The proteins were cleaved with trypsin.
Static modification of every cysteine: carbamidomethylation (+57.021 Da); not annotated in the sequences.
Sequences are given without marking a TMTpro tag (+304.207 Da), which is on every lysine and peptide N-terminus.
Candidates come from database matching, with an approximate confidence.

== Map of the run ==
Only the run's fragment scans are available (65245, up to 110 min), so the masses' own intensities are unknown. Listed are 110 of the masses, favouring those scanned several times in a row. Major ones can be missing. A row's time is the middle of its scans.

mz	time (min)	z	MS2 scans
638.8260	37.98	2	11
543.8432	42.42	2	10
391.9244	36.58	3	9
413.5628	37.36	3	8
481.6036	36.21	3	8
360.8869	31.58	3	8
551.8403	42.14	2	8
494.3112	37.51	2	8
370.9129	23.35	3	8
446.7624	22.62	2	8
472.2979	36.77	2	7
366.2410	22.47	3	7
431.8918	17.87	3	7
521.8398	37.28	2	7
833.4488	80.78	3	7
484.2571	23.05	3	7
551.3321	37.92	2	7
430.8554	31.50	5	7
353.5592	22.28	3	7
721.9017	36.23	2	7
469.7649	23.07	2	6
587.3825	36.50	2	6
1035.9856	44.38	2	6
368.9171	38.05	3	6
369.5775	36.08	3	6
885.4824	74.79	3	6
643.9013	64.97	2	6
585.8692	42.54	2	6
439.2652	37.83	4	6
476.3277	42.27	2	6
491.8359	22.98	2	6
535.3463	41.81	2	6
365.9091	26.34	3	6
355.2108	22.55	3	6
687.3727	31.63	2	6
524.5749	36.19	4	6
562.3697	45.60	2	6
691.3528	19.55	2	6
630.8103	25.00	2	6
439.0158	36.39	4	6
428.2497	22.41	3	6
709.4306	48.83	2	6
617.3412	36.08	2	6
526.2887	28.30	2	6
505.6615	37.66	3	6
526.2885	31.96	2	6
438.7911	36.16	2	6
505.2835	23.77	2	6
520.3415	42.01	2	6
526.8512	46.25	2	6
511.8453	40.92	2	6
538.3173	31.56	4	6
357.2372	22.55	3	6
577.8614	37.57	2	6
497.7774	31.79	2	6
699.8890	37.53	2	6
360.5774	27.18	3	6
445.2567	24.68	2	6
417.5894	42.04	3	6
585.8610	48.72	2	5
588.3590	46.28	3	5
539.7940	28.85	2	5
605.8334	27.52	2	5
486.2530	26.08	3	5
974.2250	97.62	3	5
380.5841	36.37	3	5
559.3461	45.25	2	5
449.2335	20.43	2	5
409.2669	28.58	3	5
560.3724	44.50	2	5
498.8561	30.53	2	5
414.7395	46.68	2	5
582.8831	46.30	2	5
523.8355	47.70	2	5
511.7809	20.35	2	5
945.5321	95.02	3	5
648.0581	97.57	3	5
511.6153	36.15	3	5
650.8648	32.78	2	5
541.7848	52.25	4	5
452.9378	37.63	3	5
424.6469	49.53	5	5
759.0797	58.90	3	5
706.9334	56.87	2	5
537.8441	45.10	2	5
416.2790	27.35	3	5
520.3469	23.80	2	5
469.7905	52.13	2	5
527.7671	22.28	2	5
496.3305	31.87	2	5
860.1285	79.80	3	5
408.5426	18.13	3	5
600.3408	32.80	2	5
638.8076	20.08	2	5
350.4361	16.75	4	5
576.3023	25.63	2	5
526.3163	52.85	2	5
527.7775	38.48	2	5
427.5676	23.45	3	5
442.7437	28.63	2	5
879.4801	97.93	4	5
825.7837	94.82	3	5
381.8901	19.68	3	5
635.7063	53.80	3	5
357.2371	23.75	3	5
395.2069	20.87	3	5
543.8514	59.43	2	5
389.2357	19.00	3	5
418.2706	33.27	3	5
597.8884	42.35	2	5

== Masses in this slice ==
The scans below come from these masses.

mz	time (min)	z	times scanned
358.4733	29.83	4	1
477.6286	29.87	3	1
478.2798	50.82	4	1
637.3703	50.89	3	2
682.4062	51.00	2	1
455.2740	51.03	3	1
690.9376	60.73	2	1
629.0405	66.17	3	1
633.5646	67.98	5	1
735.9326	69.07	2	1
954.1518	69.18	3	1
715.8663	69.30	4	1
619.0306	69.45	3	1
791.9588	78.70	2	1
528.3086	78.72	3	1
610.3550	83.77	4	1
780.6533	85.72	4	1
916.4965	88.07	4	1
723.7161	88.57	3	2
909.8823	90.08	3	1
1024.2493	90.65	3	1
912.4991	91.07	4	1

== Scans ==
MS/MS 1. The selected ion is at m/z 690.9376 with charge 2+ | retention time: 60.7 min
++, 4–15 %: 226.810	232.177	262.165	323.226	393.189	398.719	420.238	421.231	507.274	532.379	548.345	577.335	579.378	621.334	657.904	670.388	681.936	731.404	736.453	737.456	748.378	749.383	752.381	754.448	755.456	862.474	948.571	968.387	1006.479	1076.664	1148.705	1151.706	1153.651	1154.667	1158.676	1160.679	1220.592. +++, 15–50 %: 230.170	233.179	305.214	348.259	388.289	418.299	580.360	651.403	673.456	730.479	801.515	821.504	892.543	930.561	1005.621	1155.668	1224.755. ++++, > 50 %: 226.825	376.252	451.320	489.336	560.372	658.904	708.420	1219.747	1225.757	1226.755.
Candidate: ALALGAEK
P(correct): 0.99
Peak labels: [(451.320, "y1"), (376.252, "b1"), (560.372, "b3"), (708.420, "y4"), (489.336, "b2"), (821.504, "y5"), (673.456, "b4"), (305.214, "tag ion"), (892.543, "y6"), (1005.621, "y7"), (580.360, "y2"), (730.479, "b5"), (930.561, "b7"), (801.515, "b6"), (651.403, "y3"), (348.259, "a1"), (681.936, "precursor-H2O(2+)"), (532.379, "a3")]

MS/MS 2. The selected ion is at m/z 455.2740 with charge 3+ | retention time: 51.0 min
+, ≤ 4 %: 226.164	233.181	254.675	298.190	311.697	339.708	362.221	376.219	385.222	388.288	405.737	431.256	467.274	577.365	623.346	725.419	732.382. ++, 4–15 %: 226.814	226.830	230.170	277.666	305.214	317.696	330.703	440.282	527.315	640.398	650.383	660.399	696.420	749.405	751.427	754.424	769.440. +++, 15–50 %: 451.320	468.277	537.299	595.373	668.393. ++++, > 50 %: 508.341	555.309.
Candidate: YSITSGK
P(correct): 0.99
Peak labels: [(555.309, "b2"), (508.341, "y2"), (595.373, "y3"), (468.277, "b1"), (451.320, "y1"), (537.299, "b2-H2O"), (668.393, "b3"), (640.398, "a3"), (696.420, "y4"), (305.214, "tag ion"), (650.383, "b3-H2O"), (527.315, "a2"), (751.427, "b4-H2O"), (440.282, "a1"), (769.440, "b4"), (577.365, "y3-H2O"), (298.190, "y3(2+)"), (254.675, "y2(2+)"), (226.164, "y1(2+)"), (339.708, "y4-H2O(2+)")]

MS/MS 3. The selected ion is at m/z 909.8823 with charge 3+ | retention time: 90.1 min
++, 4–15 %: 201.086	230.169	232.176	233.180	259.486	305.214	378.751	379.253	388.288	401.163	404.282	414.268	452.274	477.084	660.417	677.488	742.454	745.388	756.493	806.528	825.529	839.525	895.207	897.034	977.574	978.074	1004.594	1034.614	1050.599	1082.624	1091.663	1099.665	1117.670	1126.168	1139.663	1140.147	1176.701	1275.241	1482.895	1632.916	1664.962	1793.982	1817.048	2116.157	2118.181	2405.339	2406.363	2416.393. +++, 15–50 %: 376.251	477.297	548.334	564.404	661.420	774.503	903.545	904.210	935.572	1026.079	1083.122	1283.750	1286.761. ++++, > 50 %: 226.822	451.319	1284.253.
Candidate: ATALIETLQKDEELLK
P(correct): 0.99
Peak labels: [(451.319, "y1"), (661.420, "b4"), (774.503, "b5"), (564.404, "y2"), (548.334, "b3"), (376.251, "b1"), (903.545, "b6"), (1083.122, "b14(2+) isotope"), (477.297, "b2"), (904.210, "precursor-NH3(3+)"), (1026.079, "b13(2+)"), (935.572, "y5"), (677.488, "y3"), (305.214, "tag ion"), (1050.599, "y6"), (897.034, "b11(2+)"), (1004.594, "b7"), (1082.624, "b14(2+)"), (978.074, "y11(2+) isotope"), (1176.701, "y15(2+)"), (806.528, "y4"), (977.574, "y11(2+)"), (1482.895, "y7"), (1126.168, "y14(2+)"), (1099.665, "b8-H2O"), (1117.670, "b8"), (839.525, "b10(2+)"), (756.493, "b5-H2O")]

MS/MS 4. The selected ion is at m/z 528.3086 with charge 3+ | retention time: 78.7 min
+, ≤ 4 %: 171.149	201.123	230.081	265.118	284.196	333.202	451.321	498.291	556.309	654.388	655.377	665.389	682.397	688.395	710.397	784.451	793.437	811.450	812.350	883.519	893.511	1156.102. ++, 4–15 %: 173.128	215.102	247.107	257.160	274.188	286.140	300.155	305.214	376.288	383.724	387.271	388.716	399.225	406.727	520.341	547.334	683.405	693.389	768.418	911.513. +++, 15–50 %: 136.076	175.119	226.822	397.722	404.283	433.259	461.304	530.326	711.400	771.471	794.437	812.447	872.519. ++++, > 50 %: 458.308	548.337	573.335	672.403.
Candidate: VGSYTVVDALVR
P(correct): 0.99
Peak labels: [(672.403, "y6"), (573.335, "y5"), (548.337, "b3"), (458.308, "y4"), (794.437, "b5-H2O"), (711.400, "b4"), (812.447, "b5"), (136.076, "Y immonium"), (771.471, "y7"), (404.283, "b1"), (461.304, "b2"), (530.326, "b3-H2O"), (175.119, "y1"), (872.519, "y8"), (683.405, "a4"), (520.341, "a3"), (286.140, "int(VDA)"), (693.389, "b4-H2O"), (387.271, "y3"), (173.128, "int(TV-CO)"), (257.160, "y2-NH3"), (300.155, "int(DAL)"), (911.513, "b6"), (399.225, "int(VDAL)"), (274.188, "y2"), (305.214, "tag ion"), (376.288, "a1"), (247.107, "int(YT-H2O)"), (215.102, "int(VD)"), (893.511, "b6-H2O"), (655.377, "y6-NH3"), (556.309, "y5-NH3"), (201.123, "int(TV)"), (784.451, "a5"), (883.519, "a6"), (284.196, "int(ALV)"), (265.118, "int(YT)"), (654.388, "y6-H2O")]

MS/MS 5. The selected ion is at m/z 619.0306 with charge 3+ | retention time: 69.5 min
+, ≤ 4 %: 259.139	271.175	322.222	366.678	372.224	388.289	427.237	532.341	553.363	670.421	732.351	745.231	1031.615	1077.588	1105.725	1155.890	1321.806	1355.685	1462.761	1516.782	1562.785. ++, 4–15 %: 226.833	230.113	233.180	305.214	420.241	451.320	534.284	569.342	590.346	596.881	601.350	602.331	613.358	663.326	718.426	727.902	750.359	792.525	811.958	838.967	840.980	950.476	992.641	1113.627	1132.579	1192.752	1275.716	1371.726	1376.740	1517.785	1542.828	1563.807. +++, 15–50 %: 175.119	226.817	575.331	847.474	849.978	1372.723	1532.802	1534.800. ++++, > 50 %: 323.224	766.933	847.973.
Candidate: no confident match

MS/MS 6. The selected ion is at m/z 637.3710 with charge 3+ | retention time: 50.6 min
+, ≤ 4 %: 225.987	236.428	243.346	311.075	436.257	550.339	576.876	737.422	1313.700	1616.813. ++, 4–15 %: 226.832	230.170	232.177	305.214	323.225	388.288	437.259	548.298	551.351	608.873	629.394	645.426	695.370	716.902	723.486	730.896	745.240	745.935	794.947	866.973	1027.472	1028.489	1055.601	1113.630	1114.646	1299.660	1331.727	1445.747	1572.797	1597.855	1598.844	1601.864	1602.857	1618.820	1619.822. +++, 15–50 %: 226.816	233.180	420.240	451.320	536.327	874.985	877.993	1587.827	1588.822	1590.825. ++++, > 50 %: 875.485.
Candidate: DQFNSMKK
P(correct): 0.90
Peak labels: [(451.320, "y1"), (420.240, "b1"), (305.214, "tag ion"), (548.298, "b2"), (745.935, "y7(2+)"), (695.370, "b3"), (1027.472, "b6"), (551.351, "y4(2+)"), (737.422, "y7-NH3(2+)")]

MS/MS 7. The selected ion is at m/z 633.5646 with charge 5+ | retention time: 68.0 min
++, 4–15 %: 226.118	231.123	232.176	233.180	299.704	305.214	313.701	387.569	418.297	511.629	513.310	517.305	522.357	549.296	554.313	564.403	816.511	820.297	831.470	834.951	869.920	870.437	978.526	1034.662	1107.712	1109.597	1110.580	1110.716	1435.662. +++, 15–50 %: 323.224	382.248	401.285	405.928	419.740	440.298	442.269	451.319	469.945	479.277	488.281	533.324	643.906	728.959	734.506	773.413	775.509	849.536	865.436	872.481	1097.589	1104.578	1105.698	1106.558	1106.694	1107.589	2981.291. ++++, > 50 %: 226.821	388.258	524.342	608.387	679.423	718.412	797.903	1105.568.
Candidate: KAAPAPAAAVIPFDTDEDPRAK
P(correct): 0.99
Peak labels: [(524.342, "b5(2+)"), (388.258, "y4(2+)"), (679.423, "b9(2+)"), (608.387, "b7(2+)"), (797.903, "y11(2+)"), (226.821, "y3(3+)"), (643.906, "b8(2+)"), (451.319, "y1"), (728.959, "b10(2+)"), (440.298, "b3(2+)"), (775.509, "y4"), (305.214, "tag ion"), (522.357, "y2")]

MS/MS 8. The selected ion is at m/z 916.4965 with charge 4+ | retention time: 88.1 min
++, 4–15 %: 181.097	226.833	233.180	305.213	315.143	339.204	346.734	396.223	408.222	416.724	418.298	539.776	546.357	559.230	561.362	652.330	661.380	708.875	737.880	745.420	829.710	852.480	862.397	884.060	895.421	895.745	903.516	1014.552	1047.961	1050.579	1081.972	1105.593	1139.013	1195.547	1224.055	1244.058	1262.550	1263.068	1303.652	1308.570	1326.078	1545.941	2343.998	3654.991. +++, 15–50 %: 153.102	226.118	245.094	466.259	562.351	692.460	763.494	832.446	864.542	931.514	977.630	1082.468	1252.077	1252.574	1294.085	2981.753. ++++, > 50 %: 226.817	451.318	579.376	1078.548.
Candidate: LQDGNVM[Oxidation]PQLGLGVWQASNEEVITAIQK
P(correct): 0.90
Peak labels: [(1078.548, "b7"), (579.376, "y2"), (451.318, "y1"), (692.460, "y3"), (832.446, "b5"), (864.542, "y5"), (931.514, "b6"), (763.494, "y4"), (226.118, "int(PQ)"), (977.630, "y6"), (245.094, "int(M[Oxidation]P)"), (562.351, "y2-NH3"), (305.213, "tag ion"), (396.223, "int(PQLG)"), (661.380, "b3"), (1014.552, "b7-CH4SO"), (418.298, "b1"), (339.204, "int(PQL)"), (546.357, "b2"), (315.143, "int(WQ)"), (1303.652, "b9"), (346.734, "y3(2+)"), (903.516, "a6"), (561.362, "y2-H2O")]

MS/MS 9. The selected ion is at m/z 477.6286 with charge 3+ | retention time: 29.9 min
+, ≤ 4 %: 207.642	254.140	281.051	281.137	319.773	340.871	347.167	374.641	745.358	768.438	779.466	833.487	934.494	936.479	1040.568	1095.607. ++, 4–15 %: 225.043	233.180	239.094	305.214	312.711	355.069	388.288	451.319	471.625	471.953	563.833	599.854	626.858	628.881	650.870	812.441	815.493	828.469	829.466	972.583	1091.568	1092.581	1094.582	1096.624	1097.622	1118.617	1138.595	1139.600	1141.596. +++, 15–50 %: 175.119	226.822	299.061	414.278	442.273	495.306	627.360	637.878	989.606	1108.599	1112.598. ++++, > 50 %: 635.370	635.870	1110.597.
Candidate: HPLKGDR
P(correct): 0.90
Peak labels: [(442.273, "b1"), (175.119, "y1"), (989.606, "y6"), (495.306, "y6(2+)"), (414.278, "a1"), (628.881, "b6(2+)"), (305.214, "tag ion"), (815.493, "int(PLKGD)"), (471.625, "precursor-H2O(3+)"), (972.583, "y6-NH3"), (471.953, "precursor-NH3(3+)"), (347.167, "y3"), (779.466, "y4")]

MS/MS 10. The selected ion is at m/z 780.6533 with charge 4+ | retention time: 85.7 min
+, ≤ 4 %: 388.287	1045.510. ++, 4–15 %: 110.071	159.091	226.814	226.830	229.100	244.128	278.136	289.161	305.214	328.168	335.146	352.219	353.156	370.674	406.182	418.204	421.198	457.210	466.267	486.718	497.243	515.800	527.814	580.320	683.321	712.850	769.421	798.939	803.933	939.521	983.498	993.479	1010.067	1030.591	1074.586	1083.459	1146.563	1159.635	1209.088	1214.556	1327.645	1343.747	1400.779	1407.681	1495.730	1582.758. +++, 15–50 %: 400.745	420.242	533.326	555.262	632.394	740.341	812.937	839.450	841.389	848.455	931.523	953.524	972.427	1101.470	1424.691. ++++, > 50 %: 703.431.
Candidate: DIVAPMVELAGHSAPLIEMTGQHENR
P(correct): 0.99
Peak labels: [(703.431, "b4"), (632.394, "b3"), (740.341, "y6"), (841.389, "y7"), (848.455, "b14(2+)"), (1101.470, "y9"), (1424.691, "y12"), (953.524, "b16(2+)"), (533.326, "b2"), (839.450, "b14-H2O(2+)"), (972.427, "y8"), (931.523, "b6"), (555.262, "y4"), (812.937, "b13(2+)"), (420.242, "b1"), (457.210, "int(PMVE)"), (289.161, "y2"), (1074.586, "b18(2+)"), (421.198, "y7(2+)"), (1159.635, "b8"), (1214.556, "y10"), (110.071, "H immonium"), (418.204, "y3"), (1010.067, "b17(2+)"), (328.168, "int(PMV)"), (712.850, "y12(2+)"), (803.933, "b13-H2O(2+)"), (1495.730, "y13"), (683.321, "y5"), (353.156, "int(AGHS)"), (769.421, "b12(2+)"), (486.718, "y8(2+)"), (1582.758, "y14"), (229.100, "int(PM)"), (1400.779, "b11"), (370.674, "y6(2+)"), (305.214, "tag ion"), (1083.459, "y9-H2O"), (1343.747, "b10"), (1030.591, "b7"), (278.136, "y4(2+)"), (1209.088, "y22(2+)"), (1327.645, "y11"), (1045.510, "y19(2+)")]

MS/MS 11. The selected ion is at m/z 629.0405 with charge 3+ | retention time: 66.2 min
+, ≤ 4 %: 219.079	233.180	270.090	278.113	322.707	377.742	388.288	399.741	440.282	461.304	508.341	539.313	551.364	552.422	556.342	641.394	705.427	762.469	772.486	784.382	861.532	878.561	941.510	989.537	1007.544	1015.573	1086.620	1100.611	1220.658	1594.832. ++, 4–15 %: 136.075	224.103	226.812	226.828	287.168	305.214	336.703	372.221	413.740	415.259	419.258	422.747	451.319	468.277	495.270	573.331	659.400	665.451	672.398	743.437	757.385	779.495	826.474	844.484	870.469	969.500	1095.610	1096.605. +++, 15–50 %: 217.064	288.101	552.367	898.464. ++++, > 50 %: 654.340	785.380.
Candidate: NPGVATYVNITK
P(correct): 0.99
Peak labels: [(552.367, "y2"), (573.331, "b3"), (451.319, "y1"), (826.474, "b6-H2O"), (419.258, "b1"), (136.075, "Y immonium"), (672.398, "b4"), (779.495, "y4"), (844.484, "b6"), (743.437, "b5"), (665.451, "y3"), (305.214, "tag ion"), (1007.544, "b7"), (878.561, "y5"), (861.532, "y5-NH3"), (762.469, "y4-NH3"), (989.537, "b7-H2O"), (1220.658, "b9")]

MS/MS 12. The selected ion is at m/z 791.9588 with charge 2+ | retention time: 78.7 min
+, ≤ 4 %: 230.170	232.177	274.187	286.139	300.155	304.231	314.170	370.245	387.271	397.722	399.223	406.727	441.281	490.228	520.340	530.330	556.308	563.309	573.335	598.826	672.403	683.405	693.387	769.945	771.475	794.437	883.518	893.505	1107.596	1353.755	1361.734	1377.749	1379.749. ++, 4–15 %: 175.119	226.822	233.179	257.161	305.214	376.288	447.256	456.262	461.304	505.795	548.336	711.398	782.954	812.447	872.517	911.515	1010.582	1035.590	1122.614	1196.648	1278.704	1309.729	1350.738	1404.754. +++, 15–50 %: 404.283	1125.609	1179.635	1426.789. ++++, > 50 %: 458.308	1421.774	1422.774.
Same neutral mass as scan 4, at another charge and at about the same time. Shared peaks include that scan's y1, y2, y3, y4, y5, y6, y7 and y8.
Candidate: VGSYTVVDALVR
P(correct): 0.99
Peak labels: [(458.308, "y4"), (1179.635, "y11"), (404.283, "b1"), (1125.609, "b8"), (175.119, "y1"), (376.288, "a1"), (911.515, "b6"), (812.447, "b5"), (1196.648, "b9"), (305.214, "tag ion"), (711.398, "b4"), (782.954, "precursor-H2O(2+)"), (257.161, "y2-NH3"), (548.336, "b3"), (872.517, "y8"), (1122.614, "y10"), (461.304, "b2"), (1035.590, "y9"), (1010.582, "b7"), (1309.729, "b10"), (794.437, "b5-H2O"), (573.335, "y5"), (672.403, "y6"), (683.405, "a4"), (771.475, "y7"), (441.281, "y4-NH3"), (893.505, "b6-H2O"), (556.308, "y5-NH3"), (387.271, "y3"), (300.155, "int(DAL)"), (883.518, "a6"), (520.340, "a3"), (370.245, "y3-NH3"), (274.187, "y2"), (399.223, "int(VDAL)"), (314.170, "int(VVD)"), (286.139, "int(VDA)"), (693.387, "b4-H2O"), (1107.596, "b8-H2O"), (530.330, "b3-H2O")]

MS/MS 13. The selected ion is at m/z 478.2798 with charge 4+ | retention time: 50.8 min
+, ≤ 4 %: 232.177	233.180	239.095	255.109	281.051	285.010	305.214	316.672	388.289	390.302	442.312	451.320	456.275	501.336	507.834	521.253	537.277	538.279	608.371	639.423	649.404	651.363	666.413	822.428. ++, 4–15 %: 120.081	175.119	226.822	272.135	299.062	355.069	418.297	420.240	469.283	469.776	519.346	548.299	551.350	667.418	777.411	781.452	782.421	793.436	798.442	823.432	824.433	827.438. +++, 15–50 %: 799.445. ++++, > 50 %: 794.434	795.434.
The same neutral mass as scan 6, at another charge and at about the same time. The peaks in common include that scan's b1, b2, y1 and y4(2+).
Candidate: DQFNSMKK
P(correct): 0.90
Peak labels: [(120.081, "F immonium"), (548.299, "b2"), (420.240, "b1"), (551.350, "y4(2+)"), (442.312, "y2(2+)"), (451.320, "y1"), (305.214, "tag ion"), (507.834, "y3(2+)"), (608.371, "y5(2+)")]

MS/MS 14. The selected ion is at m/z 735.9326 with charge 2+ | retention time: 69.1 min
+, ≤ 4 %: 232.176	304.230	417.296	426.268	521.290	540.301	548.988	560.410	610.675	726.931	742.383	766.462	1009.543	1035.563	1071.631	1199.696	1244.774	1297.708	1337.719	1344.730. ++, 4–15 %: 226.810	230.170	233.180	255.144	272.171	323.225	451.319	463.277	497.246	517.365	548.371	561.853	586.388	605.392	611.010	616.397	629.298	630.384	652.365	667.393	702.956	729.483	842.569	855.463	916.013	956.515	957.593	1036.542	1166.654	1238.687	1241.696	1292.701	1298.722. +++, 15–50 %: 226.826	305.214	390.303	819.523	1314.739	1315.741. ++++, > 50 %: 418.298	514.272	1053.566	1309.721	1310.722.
Candidate: LPTLIDNQPR
P(correct): 0.99
Peak labels: [(1053.566, "y9"), (418.298, "b1"), (514.272, "y4"), (390.303, "a1"), (305.214, "tag ion"), (272.171, "y2"), (255.144, "y2-NH3"), (729.483, "b4"), (957.593, "b6"), (497.246, "y4-NH3"), (616.397, "b3"), (629.298, "y5"), (956.515, "y8"), (855.463, "y7"), (842.569, "b5"), (1036.542, "y9-NH3"), (726.931, "precursor-H2O(2+)"), (540.301, "int(PTLID)"), (1035.563, "y9-H2O"), (742.383, "y6"), (1199.696, "b8"), (1071.631, "b7")]

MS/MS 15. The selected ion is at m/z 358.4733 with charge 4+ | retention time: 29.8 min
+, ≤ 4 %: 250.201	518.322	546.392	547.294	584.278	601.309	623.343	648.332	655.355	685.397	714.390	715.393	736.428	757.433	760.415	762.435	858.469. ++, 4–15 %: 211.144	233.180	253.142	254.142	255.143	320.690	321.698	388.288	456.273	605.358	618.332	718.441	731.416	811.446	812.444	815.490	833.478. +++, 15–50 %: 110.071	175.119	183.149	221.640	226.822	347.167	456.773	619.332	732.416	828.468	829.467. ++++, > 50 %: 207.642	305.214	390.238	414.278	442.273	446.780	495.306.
The same neutral mass as scan 9, in a different charge state and at about the same time. Shared peaks include scan 9's b1, y1, y3 and y6(2+).
Candidate: HPLKGDR
P(correct): 0.98
Peak labels: [(446.780, "y5(2+)"), (390.238, "y4(2+)"), (442.273, "b1"), (495.306, "y6(2+)"), (414.278, "a1"), (305.214, "tag ion"), (110.071, "H immonium"), (175.119, "y1"), (183.149, "int(PL-CO)"), (347.167, "y3"), (221.640, "b1(2+)"), (605.358, "int(KGD)"), (211.144, "int(PL)"), (815.490, "int(PLKGD)"), (718.441, "int(LKGD)"), (762.435, "y4-NH3"), (546.392, "int(LK)")]

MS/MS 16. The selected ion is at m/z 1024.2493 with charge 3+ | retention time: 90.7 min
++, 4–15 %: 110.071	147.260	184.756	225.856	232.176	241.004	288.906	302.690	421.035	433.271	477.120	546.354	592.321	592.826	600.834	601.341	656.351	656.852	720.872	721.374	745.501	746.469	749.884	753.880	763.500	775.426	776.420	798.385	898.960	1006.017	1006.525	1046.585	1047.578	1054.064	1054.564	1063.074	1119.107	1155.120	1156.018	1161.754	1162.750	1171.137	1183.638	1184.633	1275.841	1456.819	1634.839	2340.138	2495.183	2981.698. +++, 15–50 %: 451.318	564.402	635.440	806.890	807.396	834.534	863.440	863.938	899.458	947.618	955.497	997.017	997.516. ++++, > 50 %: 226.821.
Candidate: QINDTLGHQEGDLAITLLAQAIK
P(correct): 0.99
Peak labels: [(451.318, "y1"), (997.516, "b16-NH3(2+)"), (863.938, "b13(2+) isotope"), (564.402, "y2"), (834.534, "y5"), (635.440, "y3"), (806.890, "b12(2+)"), (863.440, "b13(2+)"), (997.017, "b16-H2O(2+)"), (947.618, "y6"), (955.497, "b15(2+)"), (721.374, "b10(2+) isotope"), (898.960, "b14(2+)"), (656.852, "b9(2+) isotope"), (1162.750, "y8 isotope"), (763.500, "y4"), (656.351, "b9(2+)"), (1161.754, "y8"), (720.872, "b10(2+)"), (1046.585, "b7"), (1006.525, "b16(2+) isotope"), (775.426, "b4"), (1184.633, "b8 isotope"), (592.826, "b8(2+) isotope"), (592.321, "b8(2+)"), (433.271, "b1"), (1119.107, "b18(2+)"), (1183.638, "b8"), (1006.017, "b16(2+)"), (798.385, "b12-NH3(2+)"), (110.071, "H immonium"), (546.354, "b2"), (746.469, "y4-NH3")]

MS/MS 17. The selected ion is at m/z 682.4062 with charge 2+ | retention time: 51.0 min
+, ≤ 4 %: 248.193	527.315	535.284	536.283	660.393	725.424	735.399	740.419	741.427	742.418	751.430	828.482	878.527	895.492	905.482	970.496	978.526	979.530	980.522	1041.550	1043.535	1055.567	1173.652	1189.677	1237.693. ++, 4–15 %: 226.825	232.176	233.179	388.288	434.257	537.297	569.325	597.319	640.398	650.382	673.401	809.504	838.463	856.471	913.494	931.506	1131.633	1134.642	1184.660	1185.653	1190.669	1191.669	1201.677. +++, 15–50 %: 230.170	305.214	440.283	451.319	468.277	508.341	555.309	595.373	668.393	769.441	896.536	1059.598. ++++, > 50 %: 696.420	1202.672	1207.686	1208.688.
Same neutral mass as scan 2, at another charge and at about the same time. Shared peaks include that scan's b1, b2, b3, b4, y1, y2, y3 and y4.
Candidate: YSITSGK
P(correct): 0.99
Peak labels: [(696.420, "y4"), (468.277, "b1"), (555.309, "b2"), (896.536, "y6"), (595.373, "y3"), (668.393, "b3"), (769.441, "b4"), (508.341, "y2"), (305.214, "tag ion"), (440.283, "a1"), (451.319, "y1"), (856.471, "b5"), (809.504, "y5"), (640.398, "a3"), (650.382, "b3-H2O"), (913.494, "b6"), (673.401, "precursor-H2O(2+)"), (838.463, "b5-H2O"), (537.297, "b2-H2O"), (527.315, "a2"), (751.430, "b4-H2O"), (878.527, "y6-H2O"), (828.482, "a5")]

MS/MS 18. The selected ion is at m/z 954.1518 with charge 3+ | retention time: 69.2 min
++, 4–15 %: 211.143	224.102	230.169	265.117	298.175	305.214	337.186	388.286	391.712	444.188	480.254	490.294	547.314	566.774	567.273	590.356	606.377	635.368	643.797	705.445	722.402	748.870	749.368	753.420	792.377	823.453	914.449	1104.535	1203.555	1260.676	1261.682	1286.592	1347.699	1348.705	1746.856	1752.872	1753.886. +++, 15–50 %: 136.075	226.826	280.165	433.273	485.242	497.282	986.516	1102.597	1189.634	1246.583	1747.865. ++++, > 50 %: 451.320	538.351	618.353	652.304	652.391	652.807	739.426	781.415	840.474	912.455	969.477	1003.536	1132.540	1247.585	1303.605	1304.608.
Candidate: QGGAYMGYNGPLSASVYTSNSK
P(correct): 0.99
Peak labels: [(781.415, "b5"), (1003.536, "y6"), (912.455, "b6"), (840.474, "y5"), (739.426, "y4"), (969.477, "b7"), (538.351, "y2"), (1304.608, "b10 isotope"), (618.353, "b4"), (1247.585, "b9 isotope"), (1132.540, "b8"), (451.320, "y1"), (1303.605, "b10"), (652.391, "y3"), (1246.583, "b9"), (136.075, "Y immonium"), (433.273, "b1"), (1189.634, "y8"), (986.516, "y6-NH3"), (280.165, "int(PLS-H2O)"), (1102.597, "y7"), (305.214, "tag ion"), (547.314, "b3"), (1261.682, "y9 isotope"), (298.175, "int(PLS)"), (823.453, "y5-NH3"), (1348.705, "y10 isotope"), (1260.676, "y9"), (753.420, "a5"), (590.356, "a4"), (211.143, "int(PL)"), (635.368, "y3-NH3"), (265.117, "int(YT)"), (490.294, "b2"), (722.402, "y4-NH3"), (1347.699, "y10")]
Probable second peptide in the scan: TSLVFGQMNEPPGAR [z=2] - y5 497.282, b3 606.377, b4 705.445, y11 1203.555

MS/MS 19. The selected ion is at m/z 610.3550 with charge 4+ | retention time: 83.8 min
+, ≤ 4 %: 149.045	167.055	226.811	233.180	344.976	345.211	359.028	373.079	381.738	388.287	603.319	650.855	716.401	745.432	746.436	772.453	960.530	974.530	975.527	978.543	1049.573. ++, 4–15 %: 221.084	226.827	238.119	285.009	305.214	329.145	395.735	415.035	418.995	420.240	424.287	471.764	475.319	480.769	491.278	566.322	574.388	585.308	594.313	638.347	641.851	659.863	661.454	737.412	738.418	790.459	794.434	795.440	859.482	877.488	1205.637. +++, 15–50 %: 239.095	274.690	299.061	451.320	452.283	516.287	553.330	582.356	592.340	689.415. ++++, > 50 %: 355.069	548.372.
Candidate: LGVDTSTASSLLAEQLPK
P(correct): 0.99
Peak labels: [(548.372, "y2"), (689.415, "b4"), (274.690, "y2(2+)"), (451.320, "y1"), (574.388, "b3"), (475.319, "b2"), (305.214, "tag ion"), (790.459, "b5"), (859.482, "b6-H2O"), (329.145, "int(AEQ)"), (877.488, "b6"), (661.454, "y3"), (1205.637, "b10-H2O"), (772.453, "b5-H2O"), (960.530, "b7-H2O"), (1049.573, "b8"), (978.543, "b7")]

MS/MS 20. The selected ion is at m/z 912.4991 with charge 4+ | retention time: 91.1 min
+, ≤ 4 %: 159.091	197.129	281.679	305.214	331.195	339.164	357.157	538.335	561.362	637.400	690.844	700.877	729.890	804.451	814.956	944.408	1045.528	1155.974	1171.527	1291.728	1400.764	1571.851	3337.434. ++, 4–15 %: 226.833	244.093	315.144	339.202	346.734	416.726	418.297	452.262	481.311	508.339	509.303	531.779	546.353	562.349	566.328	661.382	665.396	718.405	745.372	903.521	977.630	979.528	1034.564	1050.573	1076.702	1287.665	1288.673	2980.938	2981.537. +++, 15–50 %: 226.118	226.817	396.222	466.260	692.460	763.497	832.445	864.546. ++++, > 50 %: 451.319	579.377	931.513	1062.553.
Against scan 8, the neutral mass is about 15.99 Da lighter. The peaks in common include that scan's b6, y1, y2, y3, y3(2+), y4, y5 and y6. Shifted by that mass: that scan's b7 to 1062.553, b9 to 1287.665.
Candidate: LQDGNVMPQLGLGVWQASNEEVITAIQK
P(correct): 0.99
Peak labels: [(1062.553, "b7"), (579.377, "y2"), (931.513, "b6"), (451.319, "y1"), (832.445, "b5"), (692.460, "y3"), (864.546, "y5"), (226.118, "int(PQ)"), (763.497, "y4"), (396.222, "int(PQLG)"), (339.202, "int(PQL)"), (661.382, "b3"), (562.349, "y2-NH3"), (977.630, "y6"), (546.353, "b2"), (418.297, "b1"), (566.328, "int(PQLGLG)"), (315.144, "int(WQ)"), (1288.673, "b9 isotope"), (1287.665, "b9"), (509.303, "int(PQLGL)"), (718.405, "b4"), (1034.564, "a7"), (346.734, "y3(2+)"), (244.093, "int(QD)"), (903.521, "a6"), (1076.702, "y7"), (281.679, "y2-NH3(2+)"), (305.214, "tag ion"), (159.091, "W immonium"), (357.157, "int(MPQ)"), (1045.528, "b7-NH3"), (561.362, "y2-H2O"), (804.451, "a5")]

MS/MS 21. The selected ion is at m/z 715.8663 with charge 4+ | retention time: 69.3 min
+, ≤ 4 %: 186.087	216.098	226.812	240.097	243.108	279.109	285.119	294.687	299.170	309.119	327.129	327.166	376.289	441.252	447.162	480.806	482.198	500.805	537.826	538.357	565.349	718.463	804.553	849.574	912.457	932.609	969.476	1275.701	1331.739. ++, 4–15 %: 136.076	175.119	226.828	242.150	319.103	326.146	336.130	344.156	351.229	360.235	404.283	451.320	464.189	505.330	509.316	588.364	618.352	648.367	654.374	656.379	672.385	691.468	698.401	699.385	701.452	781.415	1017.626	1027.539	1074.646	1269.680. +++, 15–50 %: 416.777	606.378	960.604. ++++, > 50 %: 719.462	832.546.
The same neutral mass as scan 18, at another charge and at about the same time. The peaks in common include scan 18's b4, b5, b6, b7, y1 and y2.
Candidate: QGGAYMGYNGPLSASVYTSNSK
P(correct): 0.90
Peak labels: [(781.415, "b5"), (618.352, "b4"), (136.076, "Y immonium"), (451.320, "y1"), (969.476, "b7"), (538.357, "y2"), (912.457, "b6")]

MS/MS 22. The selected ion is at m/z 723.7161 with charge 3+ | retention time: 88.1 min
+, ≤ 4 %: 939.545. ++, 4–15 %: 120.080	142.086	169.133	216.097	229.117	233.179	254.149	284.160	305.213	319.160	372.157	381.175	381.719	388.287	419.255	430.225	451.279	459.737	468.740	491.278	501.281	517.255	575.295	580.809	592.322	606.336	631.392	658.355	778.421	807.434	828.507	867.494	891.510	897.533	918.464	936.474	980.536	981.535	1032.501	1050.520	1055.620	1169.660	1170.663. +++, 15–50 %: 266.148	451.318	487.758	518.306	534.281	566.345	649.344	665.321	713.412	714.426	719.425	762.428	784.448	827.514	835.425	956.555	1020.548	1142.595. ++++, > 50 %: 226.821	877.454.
Candidate: NDMGLTNVEIM[Oxidation]IPFVR
P(correct): 0.99
Peak labels: [(518.306, "y4"), (835.425, "b5"), (534.281, "b2"), (956.555, "y8-CH4SO"), (665.321, "b3"), (714.426, "y6-CH4SO"), (1020.548, "y8"), (827.514, "y7-CH4SO"), (120.080, "F immonium"), (631.392, "y5"), (778.421, "y6"), (501.281, "y4-NH3"), (305.213, "tag ion"), (891.510, "y7"), (1050.520, "b7"), (807.434, "a5"), (918.464, "b6-H2O"), (936.474, "b6"), (517.255, "b2-NH3"), (1055.620, "y9-CH4SO"), (1170.663, "y10-CH4SO isotope"), (419.255, "b1"), (1169.660, "y10-CH4SO"), (1032.501, "b7-H2O")]
Probable second peptide in the scan: DATGIDPVSLIAFDK [z=3] - y1 451.318, b2 491.278, y2 566.345, b3 592.322, b4 649.344, y3 713.412, b5 762.428, y4 784.448, b6 877.454, y5 897.533

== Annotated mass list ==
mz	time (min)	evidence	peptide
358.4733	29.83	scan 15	HPLKGDR
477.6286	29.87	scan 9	HPLKGDR
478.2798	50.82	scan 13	DQFNSMKK
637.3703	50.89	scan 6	DQFNSMKK
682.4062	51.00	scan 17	YSITSGK
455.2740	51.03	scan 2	YSITSGK
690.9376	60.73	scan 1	ALALGAEK
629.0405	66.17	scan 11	NPGVATYVNITK
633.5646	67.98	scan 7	KAAPAPAAAVIPFDTDEDPRAK
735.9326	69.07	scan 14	LPTLIDNQPR
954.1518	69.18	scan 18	QGGAYMGYNGPLSASVYTSNSK
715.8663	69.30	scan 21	QGGAYMGYNGPLSASVYTSNSK
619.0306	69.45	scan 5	unlabelled
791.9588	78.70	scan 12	VGSYTVVDALVR
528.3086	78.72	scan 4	VGSYTVVDALVR
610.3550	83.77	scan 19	LGVDTSTASSLLAEQLPK
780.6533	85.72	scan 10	DIVAPMVELAGHSAPLIEMTGQHENR
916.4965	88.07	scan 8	LQDGNVM[Oxidation]PQLGLGVWQASNEEVITAIQK
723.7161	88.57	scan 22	NDMGLTNVEIM[Oxidation]IPFVR
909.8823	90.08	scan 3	ATALIETLQKDEELLK
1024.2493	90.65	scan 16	QINDTLGHQEGDLAITLLAQAIK
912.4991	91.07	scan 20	LQDGNVMPQLGLGVWQASNEEVITAIQK